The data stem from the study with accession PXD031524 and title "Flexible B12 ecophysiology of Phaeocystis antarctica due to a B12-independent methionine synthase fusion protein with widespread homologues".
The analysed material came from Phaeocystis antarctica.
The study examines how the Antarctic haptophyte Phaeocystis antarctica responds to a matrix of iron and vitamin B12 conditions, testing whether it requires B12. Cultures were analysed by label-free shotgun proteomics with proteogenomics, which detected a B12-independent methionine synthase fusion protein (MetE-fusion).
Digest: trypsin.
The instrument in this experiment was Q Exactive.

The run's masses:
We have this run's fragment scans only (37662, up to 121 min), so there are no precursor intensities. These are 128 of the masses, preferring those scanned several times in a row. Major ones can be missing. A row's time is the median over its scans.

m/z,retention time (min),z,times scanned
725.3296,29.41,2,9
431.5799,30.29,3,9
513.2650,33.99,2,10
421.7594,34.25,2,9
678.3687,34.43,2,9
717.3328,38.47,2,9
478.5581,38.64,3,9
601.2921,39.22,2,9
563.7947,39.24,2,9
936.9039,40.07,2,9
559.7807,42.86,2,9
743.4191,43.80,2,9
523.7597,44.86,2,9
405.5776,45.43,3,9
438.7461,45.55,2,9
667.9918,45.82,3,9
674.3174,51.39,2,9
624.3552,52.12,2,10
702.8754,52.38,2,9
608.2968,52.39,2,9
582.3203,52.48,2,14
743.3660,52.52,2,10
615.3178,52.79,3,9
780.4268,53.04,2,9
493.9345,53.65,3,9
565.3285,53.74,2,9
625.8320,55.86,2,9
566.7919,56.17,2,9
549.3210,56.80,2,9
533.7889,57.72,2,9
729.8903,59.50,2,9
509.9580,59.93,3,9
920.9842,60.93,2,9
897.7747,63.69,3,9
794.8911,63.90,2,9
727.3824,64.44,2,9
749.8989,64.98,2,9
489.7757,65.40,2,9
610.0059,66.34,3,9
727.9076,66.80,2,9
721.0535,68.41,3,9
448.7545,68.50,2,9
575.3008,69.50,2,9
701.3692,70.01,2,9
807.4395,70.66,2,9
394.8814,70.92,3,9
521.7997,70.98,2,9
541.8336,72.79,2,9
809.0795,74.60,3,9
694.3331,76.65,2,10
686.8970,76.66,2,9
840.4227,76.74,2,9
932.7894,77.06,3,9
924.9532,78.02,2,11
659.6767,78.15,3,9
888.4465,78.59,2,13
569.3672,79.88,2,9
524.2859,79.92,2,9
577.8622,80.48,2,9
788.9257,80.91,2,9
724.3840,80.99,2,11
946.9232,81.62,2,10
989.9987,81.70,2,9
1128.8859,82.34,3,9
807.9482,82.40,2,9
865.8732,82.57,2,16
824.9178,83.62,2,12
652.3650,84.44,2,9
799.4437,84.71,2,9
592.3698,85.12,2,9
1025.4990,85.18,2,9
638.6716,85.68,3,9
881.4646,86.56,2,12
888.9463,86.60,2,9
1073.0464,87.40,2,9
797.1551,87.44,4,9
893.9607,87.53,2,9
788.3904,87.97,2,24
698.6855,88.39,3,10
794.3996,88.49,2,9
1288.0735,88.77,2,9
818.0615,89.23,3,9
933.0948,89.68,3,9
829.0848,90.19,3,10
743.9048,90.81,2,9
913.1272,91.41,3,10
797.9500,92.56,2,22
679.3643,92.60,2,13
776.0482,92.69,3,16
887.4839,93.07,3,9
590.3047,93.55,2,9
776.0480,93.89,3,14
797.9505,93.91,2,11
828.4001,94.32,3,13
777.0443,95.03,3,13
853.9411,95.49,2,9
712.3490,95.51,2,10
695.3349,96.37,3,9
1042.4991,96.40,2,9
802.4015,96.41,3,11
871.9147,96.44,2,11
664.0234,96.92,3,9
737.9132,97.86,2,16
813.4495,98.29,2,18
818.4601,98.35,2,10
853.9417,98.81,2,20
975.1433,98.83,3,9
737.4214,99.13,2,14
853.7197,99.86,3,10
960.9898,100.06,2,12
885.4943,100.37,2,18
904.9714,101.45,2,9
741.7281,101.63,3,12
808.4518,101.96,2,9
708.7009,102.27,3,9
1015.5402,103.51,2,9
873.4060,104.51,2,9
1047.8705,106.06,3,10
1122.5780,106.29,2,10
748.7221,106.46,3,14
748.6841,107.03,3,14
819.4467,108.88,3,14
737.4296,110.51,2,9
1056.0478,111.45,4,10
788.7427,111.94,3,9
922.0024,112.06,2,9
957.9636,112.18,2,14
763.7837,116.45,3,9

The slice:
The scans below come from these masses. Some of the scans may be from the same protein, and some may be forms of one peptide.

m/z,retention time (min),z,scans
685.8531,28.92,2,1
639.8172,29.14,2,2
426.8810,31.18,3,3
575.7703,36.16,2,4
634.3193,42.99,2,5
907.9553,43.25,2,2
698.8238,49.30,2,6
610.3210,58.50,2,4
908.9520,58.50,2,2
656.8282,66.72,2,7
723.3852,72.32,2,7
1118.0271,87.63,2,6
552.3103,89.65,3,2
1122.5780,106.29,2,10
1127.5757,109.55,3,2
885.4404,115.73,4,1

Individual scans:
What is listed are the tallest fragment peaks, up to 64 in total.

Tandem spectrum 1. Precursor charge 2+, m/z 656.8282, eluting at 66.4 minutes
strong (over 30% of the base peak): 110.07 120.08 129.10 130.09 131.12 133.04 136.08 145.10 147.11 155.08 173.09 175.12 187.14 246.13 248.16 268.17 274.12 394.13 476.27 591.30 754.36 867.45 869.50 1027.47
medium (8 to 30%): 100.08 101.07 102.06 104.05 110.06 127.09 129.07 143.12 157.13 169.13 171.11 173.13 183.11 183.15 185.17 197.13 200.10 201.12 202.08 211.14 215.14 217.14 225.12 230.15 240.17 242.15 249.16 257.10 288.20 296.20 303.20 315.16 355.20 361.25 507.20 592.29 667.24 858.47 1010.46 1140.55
Fragment assignments:
  147.11 y1+ +K
  248.16 y2+ +T
  361.25 y3+ +L
  476.27 y4+ +D
  591.30 y5+ +D
  754.36 y6+ +Y
  867.45 y7+ +I
  1027.47 y8+ +C(+57.02)
  1140.55 y9+ +L
  173.09 b2+ +AT
  129.10 y1-H2O+
  130.09 y1-NH3+
  230.15 y2-H2O+
  1010.46 y8-NH3+
  155.08 b2-H2O+
  268.17 b3-H2O+
  145.10 a2+
  187.14 internal-TL-CO
  197.13 internal-TL-H2O
  215.14 internal-TL
  246.13 internal-LC(+57.02)-CO
  274.12 internal-LC(+57.02)
  394.13 internal-YDD
  133.04 C(cam) immonium
  136.08 Y immonium
Likeliest peptide: ATLC(+57.02)IYDDLTK (0.99)
Protein: ATP synthase subunit alpha (atpA, G9FIC2)

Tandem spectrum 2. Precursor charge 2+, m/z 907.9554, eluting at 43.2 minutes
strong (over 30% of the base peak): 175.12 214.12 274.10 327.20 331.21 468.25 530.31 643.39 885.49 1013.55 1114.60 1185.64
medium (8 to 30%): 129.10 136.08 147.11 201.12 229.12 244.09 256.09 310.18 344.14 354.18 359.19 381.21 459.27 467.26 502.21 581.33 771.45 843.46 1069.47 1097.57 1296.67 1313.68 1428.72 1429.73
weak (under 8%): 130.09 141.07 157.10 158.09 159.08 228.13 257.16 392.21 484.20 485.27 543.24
Fragment assignments:
  175.12 y1+ +R
  331.21 y3+ +GV
  459.27 y4+ +Q
  530.31 y5+ +A
  643.39 y6+ +L
  771.45 y7+ +Q
  885.49 y8+ +N
  1013.55 y9+ +Q
  1114.60 y10+ +T
  1185.64 y11+ +A
  1313.68 y12+ +Q
  1428.72 y13+ +D
  159.08 b2+ +AS
  274.10 b3+ +D
  502.21 b5+ +LD
  158.09 y1-NH3+
  257.16 y2-NH3+
  1097.57 y10-NH3+
  1296.67 y12-NH3+
  141.07 b2-H2O+
  256.09 b3-H2O+
  129.10 internal-GV-CO
  157.10 internal-GV
  201.12 internal-DL-CO
  229.12 internal-DL
  244.09 internal-DQ
  344.14 internal-DLD
Likeliest peptide: ASDLDQATQNQLAQGVR (0.99)
Protein: ATP synthase subunit alpha (atpA, G9FIC2)

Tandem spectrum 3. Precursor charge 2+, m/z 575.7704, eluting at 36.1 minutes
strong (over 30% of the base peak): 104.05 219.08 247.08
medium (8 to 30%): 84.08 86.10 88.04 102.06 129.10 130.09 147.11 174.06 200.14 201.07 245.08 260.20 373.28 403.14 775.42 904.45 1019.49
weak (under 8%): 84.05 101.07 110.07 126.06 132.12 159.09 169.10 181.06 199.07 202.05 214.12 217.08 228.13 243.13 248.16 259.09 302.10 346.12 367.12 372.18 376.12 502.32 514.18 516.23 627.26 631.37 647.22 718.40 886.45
Fragment assignments:
  147.11 y1+ +K
  260.20 y2+ +L
  373.28 y3+ +L
  502.32 y4+ +E
  631.37 y5+ +E
  718.40 y6+ +S
  775.42 y7+ +G
  904.45 y8+ +E
  1019.49 y9+ +D
  247.08 b2+ +MD
  376.12 b3+ +E
  129.10 y1-H2O+
  130.09 y1-NH3+
  886.45 y8-H2O+
  219.08 a2+
  199.07 internal-SE-H2O
  217.08 internal-SE
  243.13 internal-EL
  245.08 internal-DE
  259.09 internal-EE
  302.10 internal-DEG
  346.12 internal-SEE
  372.18 internal-EEL
  403.14 internal-EGSE
  84.05 E-H2O immonium
  84.08 K-NH3 immonium
  86.10 L/I immonium
  88.04 D immonium
  102.06 E immonium
  104.05 M immonium
Likeliest peptide: MDEGSEELLK (0.99)
Protein: ATP synthase subunit alpha (atpA, G9FIC2)

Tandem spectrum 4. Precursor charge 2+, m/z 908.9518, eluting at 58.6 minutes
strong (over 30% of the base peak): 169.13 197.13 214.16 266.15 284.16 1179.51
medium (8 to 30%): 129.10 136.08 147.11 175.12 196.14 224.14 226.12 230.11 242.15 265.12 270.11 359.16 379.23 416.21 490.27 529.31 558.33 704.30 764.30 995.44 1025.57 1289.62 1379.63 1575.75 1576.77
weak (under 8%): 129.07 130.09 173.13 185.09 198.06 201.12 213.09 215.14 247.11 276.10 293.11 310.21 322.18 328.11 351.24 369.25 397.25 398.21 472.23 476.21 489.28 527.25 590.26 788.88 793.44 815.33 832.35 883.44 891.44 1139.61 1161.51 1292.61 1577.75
Fragment assignments:
  147.11 y1+ +K
  416.21 y4+ +PGD
  704.30 y6+ +C(+57.02)Q
  1179.51 y10+
  590.26 y10++
  1379.63 y12+ +SI
  1575.75 y14+ +PV
  242.15 b2+ +QL
  129.10 y1-H2O+
  130.09 y1-NH3+
  398.21 y4-H2O+
  527.25 y5-NH3+
  815.33 y7-NH3+
  224.14 b2-H2O+
  322.18 b3-NH3+
  214.16 a2+
  266.15 internal-PVS-H2O
  270.11 internal-PGD
  284.16 internal-PVS
  310.21 internal-LPV
  397.25 internal-LPVS
  476.21 internal-PSYQ
  764.30 internal-PSYQC(+57.02)Q
  136.08 Y immonium
Likeliest peptide: QLPVSIPSYQC(+57.02)QPGDK (0.99)
Protein: Ribosomal protein S4 (rps4, G9FIC9)

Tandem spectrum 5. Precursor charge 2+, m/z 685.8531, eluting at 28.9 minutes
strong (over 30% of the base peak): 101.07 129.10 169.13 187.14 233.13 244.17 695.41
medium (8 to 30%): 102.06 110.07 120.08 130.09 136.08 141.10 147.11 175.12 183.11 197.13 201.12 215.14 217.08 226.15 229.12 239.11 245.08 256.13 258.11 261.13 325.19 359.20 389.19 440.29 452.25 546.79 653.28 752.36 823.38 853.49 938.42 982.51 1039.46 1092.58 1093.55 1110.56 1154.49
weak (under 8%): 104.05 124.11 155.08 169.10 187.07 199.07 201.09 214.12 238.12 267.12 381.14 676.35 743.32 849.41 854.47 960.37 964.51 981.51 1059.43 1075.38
Fragment assignments:
  147.11 y1+ +K
  244.17 y2+ +P
  440.29 y4+ +PV
  695.41 y7+ +PSA
  853.49 y9+ +GT
  261.13 b2+ +M(+15.99)I
  389.19 b3+ +Q
  129.10 y1-H2O+
  130.09 y1-NH3+
  226.15 y2-H2O+
  964.51 y10-H2O+
  1093.55 y11-NH3+
  546.79 y11-H2O++
  197.13 b2-CH4SO+
  325.19 b3-CH4SO+
  233.13 a2+
  141.10 internal-AP-CO
  169.10 internal-AP
  187.07 internal-EG
  238.12 internal-GTP-H2O
  256.13 internal-GTP
  258.11 internal-QE
  452.25 internal-PSAPV
  101.07 Q immonium
  102.06 E immonium
  104.05 M immonium
Likeliest peptide: M(+15.99)IQEGTPSAPVPK (0.99)
Protein: Protein kinase domain-containing protein (PANT1444_LOCUS8354, A0A7S0EGK7)

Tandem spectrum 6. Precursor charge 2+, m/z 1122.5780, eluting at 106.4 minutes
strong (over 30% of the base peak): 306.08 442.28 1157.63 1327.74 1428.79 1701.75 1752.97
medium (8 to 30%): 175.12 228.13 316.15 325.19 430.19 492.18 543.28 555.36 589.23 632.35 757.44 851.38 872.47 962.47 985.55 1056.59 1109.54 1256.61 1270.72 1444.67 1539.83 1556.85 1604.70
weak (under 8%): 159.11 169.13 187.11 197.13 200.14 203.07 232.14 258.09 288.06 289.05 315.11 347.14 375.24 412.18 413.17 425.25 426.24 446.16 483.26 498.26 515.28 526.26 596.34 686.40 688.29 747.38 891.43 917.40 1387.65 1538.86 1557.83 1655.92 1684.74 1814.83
Fragment assignments: no assignments
Likeliest peptide: no reliable match

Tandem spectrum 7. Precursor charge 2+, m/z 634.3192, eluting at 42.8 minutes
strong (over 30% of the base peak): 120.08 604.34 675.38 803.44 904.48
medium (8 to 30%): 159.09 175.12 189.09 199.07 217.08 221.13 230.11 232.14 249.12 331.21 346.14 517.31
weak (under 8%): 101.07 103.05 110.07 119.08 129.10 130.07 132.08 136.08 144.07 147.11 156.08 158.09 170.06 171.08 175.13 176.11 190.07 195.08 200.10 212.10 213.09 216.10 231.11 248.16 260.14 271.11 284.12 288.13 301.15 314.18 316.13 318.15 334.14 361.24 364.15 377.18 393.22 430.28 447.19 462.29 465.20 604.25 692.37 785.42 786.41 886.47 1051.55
Fragment assignments:
  175.12 y1+ +R
  232.14 y2+ +G
  331.21 y3+ +V
  430.28 y4+ +V
  517.31 y5+ +S
  604.34 y6+ +S
  675.38 y7+ +A
  803.44 y8+ +Q
  904.48 y9+ +T
  1051.55 y10+ +F
  217.08 b2+ +DT
  364.15 b3+ +F
  465.20 b4+ +T
  158.09 y1-NH3+
  314.18 y3-NH3+
  785.42 y8-H2O+
  786.41 y8-NH3+
  393.22 y8-H2O++
  199.07 b2-H2O+
  346.14 b3-H2O+
  447.19 b4-H2O+
  189.09 a2+
  200.10 internal-QA
  212.10 internal-TQ-H2O
  221.13 internal-TF-CO
  230.11 internal-TQ
  231.11 internal-TF-H2O
  249.12 internal-TF
  301.15 internal-TQA
  377.18 internal-FTQ
  101.07 Q immonium
  120.08 F immonium
Likeliest peptide: DTFTQASSVVGR (0.99)
Protein: VCBS repeat-containing protein (PANT1444_LOCUS15376, A0A7S0EZN5)

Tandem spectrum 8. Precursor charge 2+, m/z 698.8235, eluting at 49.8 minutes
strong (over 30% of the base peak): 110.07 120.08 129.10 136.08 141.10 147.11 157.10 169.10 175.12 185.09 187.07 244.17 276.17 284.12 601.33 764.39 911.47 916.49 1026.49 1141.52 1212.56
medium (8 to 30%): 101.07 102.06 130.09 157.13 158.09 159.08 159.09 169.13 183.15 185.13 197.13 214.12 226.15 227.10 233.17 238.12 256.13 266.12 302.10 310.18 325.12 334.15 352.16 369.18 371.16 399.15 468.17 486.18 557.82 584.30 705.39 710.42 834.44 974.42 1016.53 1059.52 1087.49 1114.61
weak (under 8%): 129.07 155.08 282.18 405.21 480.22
Fragment assignments:
  175.12 y1+ +R
  276.17 y2+ +T
  405.21 y3+ +E
  601.33 y5+ +PV
  764.39 y6+ +Y
  911.47 y7+ +F
  1026.49 y8+ +D
  1141.52 y9+ +D
  1212.56 y10+ +A
  185.09 b2+ +SP
  256.13 b3+ +A
  371.16 b4+ +D
  486.18 b5+ +D
  158.09 y1-NH3+
  584.30 y5-NH3+
  238.12 b3-H2O+
  468.17 b5-H2O+
  974.42 b9-H2O+
  157.10 a2+
  141.10 internal-PA-CO
  159.08 internal-AD-CO
  169.10 internal-PA
  169.13 internal-PV-CO
  187.07 internal-AD
  197.13 internal-PV
  284.12 internal-PAD
  302.10 internal-ADD
  399.15 internal-PADD
  102.06 E immonium
  120.08 F immonium
  136.08 Y immonium
Likeliest peptide: SPADDFYPVETR (0.99)
Protein: VCBS repeat-containing protein (PANT1444_LOCUS15376, A0A7S0EZN5)

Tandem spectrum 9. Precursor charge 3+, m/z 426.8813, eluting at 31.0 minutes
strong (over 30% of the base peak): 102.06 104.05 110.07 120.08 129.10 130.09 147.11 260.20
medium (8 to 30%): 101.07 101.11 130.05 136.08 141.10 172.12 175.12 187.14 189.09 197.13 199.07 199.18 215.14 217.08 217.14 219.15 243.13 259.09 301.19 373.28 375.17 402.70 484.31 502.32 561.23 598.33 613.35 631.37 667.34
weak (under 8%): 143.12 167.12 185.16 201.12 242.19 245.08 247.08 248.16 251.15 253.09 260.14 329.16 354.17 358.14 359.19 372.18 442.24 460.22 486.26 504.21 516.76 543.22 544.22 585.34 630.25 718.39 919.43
Compared with scan 3, the neutral mass is about 128.10 Da heavier. Recurring here: that scan's y1+, y2+, y3+, y4+, y5+ and y6+. Moved by the same mass: that scan's b2+ to 375.17 (b3+ here), b3+ to 504.21 (b4+ here).
Fragment assignments:
  147.11 y1+ +K
  260.20 y2+ +L
  373.28 y3+ +L
  187.14 y3++
  502.32 y4+ +E
  631.37 y5+ +E
  718.39 y6+ +S
  260.14 b2+ +KM
  375.17 b3+ +D
  504.21 b4+ +E
  561.23 b5+ +G
  129.10 y1-H2O+
  130.09 y1-NH3+
  242.19 y2-H2O+
  484.31 y4-H2O+
  613.35 y5-H2O+
  358.14 b3-NH3+
  543.22 b5-H2O+
  630.25 b6-H2O+
  101.11 a1+
  354.17 internal-EEL-H2O
  372.18 internal-EEL
  102.06 E immonium
  104.05 M immonium
Likeliest peptide: KMDEGSEELLK (0.99)
Protein: ATP synthase subunit alpha (atpA, G9FIC2)

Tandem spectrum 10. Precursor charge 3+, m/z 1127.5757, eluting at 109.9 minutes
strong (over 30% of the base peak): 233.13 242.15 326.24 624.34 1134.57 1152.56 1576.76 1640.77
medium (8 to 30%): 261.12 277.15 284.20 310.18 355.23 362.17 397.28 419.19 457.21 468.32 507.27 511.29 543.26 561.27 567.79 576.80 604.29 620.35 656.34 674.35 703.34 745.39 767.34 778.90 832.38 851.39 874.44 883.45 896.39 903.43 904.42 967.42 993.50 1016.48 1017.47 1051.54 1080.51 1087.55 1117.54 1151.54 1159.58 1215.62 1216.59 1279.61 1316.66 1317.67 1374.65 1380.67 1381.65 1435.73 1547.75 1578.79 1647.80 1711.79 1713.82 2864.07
Fragment assignments:
  310.18 y2+ +YK
  457.21 y3+ +M(+15.99)
  604.29 y4+ +F
  767.34 y5+ +Y
  896.39 y6+ +E
  967.42 y7+ +A
  1080.51 y8+ +L
  1151.54 y9+ +A
  1279.61 y11+ +GA
  1640.77 y14+ +PYT
  326.24 b3+ +IIV
  397.28 b4+ +A
  468.32 b5+ +A
  883.45 b9+
  1051.54 b11+ +PA
  703.34 y5-CH4SO+
  832.38 y6-CH4SO+
  903.43 y7-CH4SO+
  1087.55 y9-CH4SO+
  1316.66 y12-CH4SO+
  1576.76 y14-CH4SO+
  1647.80 y15-CH4SO+
  233.13 internal-PY-CO
  242.15 internal-LQ
  261.12 internal-PY
  277.15 internal-YI
  284.20 internal-IVA
  355.23 internal-IVAA
  362.17 internal-PYT
  419.19 internal-PYTG
  511.29 internal-PATLQ
  561.27 internal-PYTGAA
  674.35 internal-PATLQY
Likeliest peptide: IIVAANADDPATLQYIAPYTGAALAEYFM(+15.99)YK (0.90)
Protein: ATP synthase subunit alpha (atpA, G9FIC2)

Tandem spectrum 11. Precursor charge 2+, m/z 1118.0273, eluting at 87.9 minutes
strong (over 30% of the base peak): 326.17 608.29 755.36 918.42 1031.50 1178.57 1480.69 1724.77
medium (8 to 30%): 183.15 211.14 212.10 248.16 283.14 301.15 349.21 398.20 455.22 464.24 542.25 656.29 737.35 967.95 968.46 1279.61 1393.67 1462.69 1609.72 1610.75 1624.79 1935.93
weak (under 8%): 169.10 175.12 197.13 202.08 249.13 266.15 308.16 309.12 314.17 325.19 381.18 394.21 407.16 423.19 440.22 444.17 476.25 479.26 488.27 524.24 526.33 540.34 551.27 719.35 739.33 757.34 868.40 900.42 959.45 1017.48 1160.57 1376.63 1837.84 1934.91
Fragment assignments:
  248.16 y2+ +TK
  349.21 y3+ +T
  464.24 y4+ +D
  551.27 y5+ +S
  608.29 y6+ +G
  918.42 y8+ +YF
  1031.50 y9+ +I
  1178.57 y10+ +F
  1279.61 y11+ +T
  1393.67 y12+ +N
  1724.77 y15+ +DES
  1837.84 y16+ +L
  1934.91 y17+ +P
  967.95 y17++
  301.15 b3+ +VSN
  398.20 b4+ +P
  755.36 b7+ +LDE
  1480.69 b13+
  1376.63 y12-NH3+
  959.45 y17-NH3++
  169.10 b2-H2O+
  283.14 b3-H2O+
  381.18 b4-NH3+
  737.35 b7-H2O+
  1462.69 b13-H2O+
  1610.75 b14-NH3+
  183.15 internal-PL-CO
  202.08 internal-SN
  211.14 internal-PL
  212.10 internal-NP
  249.13 internal-TF
  325.19 internal-NPL
  326.17 internal-PLD
  407.16 internal-FGSD
  440.22 internal-NPLD
  455.22 internal-PLDE
  542.25 internal-PLDES
  656.29 internal-PLDESN
  968.46 y17++ 13C
Likeliest peptide: VSNPLDESNTFIYFGSDTTK (0.99)
Protein: VCBS repeat-containing protein (PANT1444_LOCUS15376, A0A7S0EZN5)

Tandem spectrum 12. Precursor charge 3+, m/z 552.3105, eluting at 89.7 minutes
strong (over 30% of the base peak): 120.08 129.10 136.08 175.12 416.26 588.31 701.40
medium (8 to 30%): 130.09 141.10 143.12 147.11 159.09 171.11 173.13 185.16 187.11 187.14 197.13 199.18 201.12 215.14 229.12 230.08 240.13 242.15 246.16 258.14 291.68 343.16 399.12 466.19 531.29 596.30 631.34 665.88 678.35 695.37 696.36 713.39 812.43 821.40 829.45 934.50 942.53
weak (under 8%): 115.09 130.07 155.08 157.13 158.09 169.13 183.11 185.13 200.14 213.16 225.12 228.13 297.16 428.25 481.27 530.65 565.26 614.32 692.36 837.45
Fragment assignments:
  175.12 y1+ +R
  246.16 y2+ +A
  416.26 y4+ +GI
  531.29 y5+ +D
  588.31 y6+ +G
  701.40 y7+ +I
  829.45 y8+ +Q
  942.53 y9+ +L
  229.12 b2+ +ID
  343.16 b3+ +N
  614.32 b6+ +IGT
  713.39 b7+ +V
  158.09 y1-NH3+
  812.43 y8-NH3+
  596.30 b6-H2O+
  695.37 b7-H2O+
  696.36 b7-NH3+
  201.12 a2+
  143.12 internal-IG-CO
  157.13 internal-IA-CO
  171.11 internal-IG
  185.13 internal-IA
  185.16 internal-VL-CO
  200.14 internal-NI-CO
  213.16 internal-VL
  228.13 internal-NI
  230.08 internal-DN
  240.13 internal-GTV-H2O
  242.15 internal-LQ
  258.14 internal-GTV
Likeliest peptide: IDNIGTVLQIGDGIAR (0.99)
Protein: ATP synthase subunit alpha (atpA, G9FIC2)

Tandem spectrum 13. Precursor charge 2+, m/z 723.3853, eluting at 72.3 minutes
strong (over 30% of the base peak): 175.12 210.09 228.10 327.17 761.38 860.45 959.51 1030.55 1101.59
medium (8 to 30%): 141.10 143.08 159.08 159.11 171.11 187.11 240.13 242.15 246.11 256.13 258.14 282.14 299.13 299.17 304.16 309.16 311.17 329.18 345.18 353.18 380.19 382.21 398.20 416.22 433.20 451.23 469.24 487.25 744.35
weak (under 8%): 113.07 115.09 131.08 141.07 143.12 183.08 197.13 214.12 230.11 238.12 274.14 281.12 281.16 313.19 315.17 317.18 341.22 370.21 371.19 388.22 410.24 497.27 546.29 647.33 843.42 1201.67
Fragment assignments:
  175.12 y1+ +R
  304.16 y2+ +E
  433.20 y3+ +E
  546.29 y4+ +L
  647.33 y5+ +T
  761.38 y6+ +N
  860.45 y7+ +V
  959.51 y8+ +V
  1030.55 y9+ +A
  1101.59 y10+ +A
  159.08 b2+ +AS
  246.11 b3+ +S
  345.18 b4+ +V
  416.22 b5+ +A
  487.25 b6+ +A
  744.35 y6-NH3+
  843.42 y7-NH3+
  141.07 b2-H2O+
  228.10 b3-H2O+
  327.17 b4-H2O+
  398.20 b5-H2O+
  469.24 b6-H2O+
  131.08 a2+
  317.18 a4+
  388.22 a5+
  115.09 internal-AA-CO
  143.08 internal-AA
  143.12 internal-VA-CO
  159.11 internal-SV-CO
  171.11 internal-VA
  187.11 internal-SV
  214.12 internal-VN
  240.13 internal-SVA-H2O
  242.15 internal-VAA
  256.13 internal-SSV-H2O
  258.14 internal-SVA
  274.14 internal-SSV
  311.17 internal-NTL-H2O
  313.19 internal-VVN
  315.17 internal-VNT
  329.18 internal-NTL
  341.22 internal-VAAV
Likeliest peptide: ASSVAAVVNTLEER (0.99)
Protein: ATP synthase subunit alpha (atpA, G9FIC2)

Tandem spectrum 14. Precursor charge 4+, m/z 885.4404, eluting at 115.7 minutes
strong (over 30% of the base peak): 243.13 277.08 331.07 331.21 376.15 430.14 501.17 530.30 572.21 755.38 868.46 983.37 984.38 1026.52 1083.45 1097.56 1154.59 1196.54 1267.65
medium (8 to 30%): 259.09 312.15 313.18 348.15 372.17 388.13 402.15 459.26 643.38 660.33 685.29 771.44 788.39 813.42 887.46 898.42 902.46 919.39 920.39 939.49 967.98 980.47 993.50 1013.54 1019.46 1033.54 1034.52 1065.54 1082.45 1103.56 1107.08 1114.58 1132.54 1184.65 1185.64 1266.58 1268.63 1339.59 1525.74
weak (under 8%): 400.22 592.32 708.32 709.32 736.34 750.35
Compared with scan 2, this peptide measures about 1723.84 Da heavier. The peaks in common include that scan's y3+, y4+, y5+, y6+, y7+, y9+, y10+ and y11+.
Fragment assignments:
  331.21 y3+ +GVR
  459.26 y4+ +Q
  530.30 y5+ +A
  643.38 y6+ +L
  771.44 y7+ +Q
  1013.54 y9+ +QN
  1114.58 y10+ +T
  1185.64 y11+ +A
  243.13 b2+ +LE
  902.46 b8+
  868.46 y8-NH3+
  1097.56 y10-NH3+
  313.18 internal-LAQ
  348.15 internal-FAE
  372.17 internal-ELE
Likeliest peptide: LELAQFAELEAFSQFASDLDQATQNQLAQGVR (0.90)
Protein: ATP synthase subunit alpha (atpA, G9FIC2)

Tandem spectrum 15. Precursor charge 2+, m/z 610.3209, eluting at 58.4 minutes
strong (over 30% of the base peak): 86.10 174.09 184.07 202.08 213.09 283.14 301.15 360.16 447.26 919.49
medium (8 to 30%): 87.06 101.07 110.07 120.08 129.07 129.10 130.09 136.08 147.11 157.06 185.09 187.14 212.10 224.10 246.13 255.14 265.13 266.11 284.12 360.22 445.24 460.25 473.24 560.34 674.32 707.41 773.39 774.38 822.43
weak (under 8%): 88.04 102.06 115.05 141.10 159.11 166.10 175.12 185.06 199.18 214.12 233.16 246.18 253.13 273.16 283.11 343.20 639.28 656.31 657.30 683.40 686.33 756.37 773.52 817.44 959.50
Fragment assignments:
  147.11 y1+ +K
  246.18 y2+ +V
  360.22 y3+ +N
  447.26 y4+ +S
  560.34 y5+ +I
  707.41 y6+ +F
  822.43 y7+ +D
  919.49 y8+ +P
  460.25 y8++
  202.08 b2+ +NS
  301.15 b3+ +V
  773.39 b7+
  129.10 y1-H2O+
  130.09 y1-NH3+
  343.20 y3-NH3+
  184.07 b2-H2O+
  185.06 b2-NH3+
  283.14 b3-H2O+
  284.12 b3-NH3+
  87.06 a1+
  174.09 a2+
  273.16 a3+
  185.09 internal-PD-CO
  213.09 internal-PD
  214.12 internal-NV
  360.16 internal-PDF
  473.24 internal-PDFI
  674.32 internal-PDFISN
  86.10 L/I immonium
  88.04 D immonium
  120.08 F immonium
Likeliest peptide: NSVPDFISNVK (0.99)
Protein: ATP synthase subunit alpha (atpA, G9FIC2)

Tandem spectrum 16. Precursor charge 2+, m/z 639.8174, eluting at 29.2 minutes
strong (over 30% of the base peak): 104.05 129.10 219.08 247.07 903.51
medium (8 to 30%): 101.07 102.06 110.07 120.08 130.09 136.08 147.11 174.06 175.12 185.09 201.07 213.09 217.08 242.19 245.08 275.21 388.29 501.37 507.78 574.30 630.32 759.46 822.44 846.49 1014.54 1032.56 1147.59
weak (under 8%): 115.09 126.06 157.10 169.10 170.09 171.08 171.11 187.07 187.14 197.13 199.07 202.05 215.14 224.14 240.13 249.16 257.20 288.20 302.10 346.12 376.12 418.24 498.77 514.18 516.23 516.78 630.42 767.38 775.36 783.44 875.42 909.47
Compared with scan 3, the neutral mass is about 128.09 Da heavier. The peaks in common include that scan's b2+, b3+ and y1+. Moved by the same mass: that scan's y2+ to 388.29 (y3+ here), y3+ to 501.37 (y4+ here), y4+ to 630.42 (y5+ here), y5+ to 759.46 (y6+ here), y6+ to 846.49 (y7+ here).
Fragment assignments:
  147.11 y1+ +K
  275.21 y2+ +K
  388.29 y3+ +L
  501.37 y4+ +L
  630.42 y5+ +E
  759.46 y6+ +E
  846.49 y7+ +S
  903.51 y8+ +G
  1032.56 y9+ +E
  516.78 y9++
  1147.59 y10+ +D
  574.30 y10++
  247.07 b2+ +MD
  376.12 b3+ +E
  129.10 y1-H2O+
  130.09 y1-NH3+
  257.20 y2-H2O+
  1014.54 y9-H2O+
  507.78 y9-H2O++
  219.08 a2+
  187.07 internal-EG
  199.07 internal-SE-H2O
  217.08 internal-SE
  242.19 internal-LK
  245.08 internal-DE
  302.10 internal-DEG
  346.12 internal-SEE
  102.06 E immonium
  104.05 M immonium
Likeliest peptide: MDEGSEELLKK (0.99)
Protein: ATP synthase subunit alpha (atpA, G9FIC2)

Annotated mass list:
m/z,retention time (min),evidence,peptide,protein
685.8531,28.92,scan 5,M(+15.99)IQEGTPSAPVPK,Protein kinase domain-containing protein (A0A7S0EGK7)
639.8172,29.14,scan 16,MDEGSEELLKK,atpA
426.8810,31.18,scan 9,KMDEGSEELLK,atpA
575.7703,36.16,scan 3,MDEGSEELLK,atpA
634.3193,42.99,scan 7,DTFTQASSVVGR,VCBS repeat-containing protein (A0A7S0EZN5)
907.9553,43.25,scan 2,ASDLDQATQNQLAQGVR,atpA
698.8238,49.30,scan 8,SPADDFYPVETR,VCBS repeat-containing protein (A0A7S0EZN5)
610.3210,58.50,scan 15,NSVPDFISNVK,atpA
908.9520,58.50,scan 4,QLPVSIPSYQC(+57.02)QPGDK,rps4
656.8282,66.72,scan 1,ATLC(+57.02)IYDDLTK,atpA
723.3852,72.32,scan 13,ASSVAAVVNTLEER,atpA
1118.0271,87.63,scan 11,VSNPLDESNTFIYFGSDTTK,VCBS repeat-containing protein (A0A7S0EZN5)
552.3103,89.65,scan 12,IDNIGTVLQIGDGIAR,atpA
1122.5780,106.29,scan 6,no label,-
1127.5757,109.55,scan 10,IIVAANADDPATLQYIAPYTGAALAEYFM(+15.99)YK,atpA
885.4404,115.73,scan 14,LELAQFAELEAFSQFASDLDQATQNQLAQGVR,atpA

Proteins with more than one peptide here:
- Scans 1, 2, 3, 9, 10, 12, 13, 14, 15 and 16: 10 peptides of ATP synthase subunit alpha (atpA, G9FIC2). These scans cover residues 26-41, 203-216, 223-253, 256-266, 385-416, 467-477 and 481-492 of its 501 residues.
- Scans 7, 8 and 11: 3 peptides of VCBS repeat-containing protein (PANT1444_LOCUS15376, A0A7S0EZN5). These scans cover residues 153-172, 227-238 and 364-375 of its 376 residues.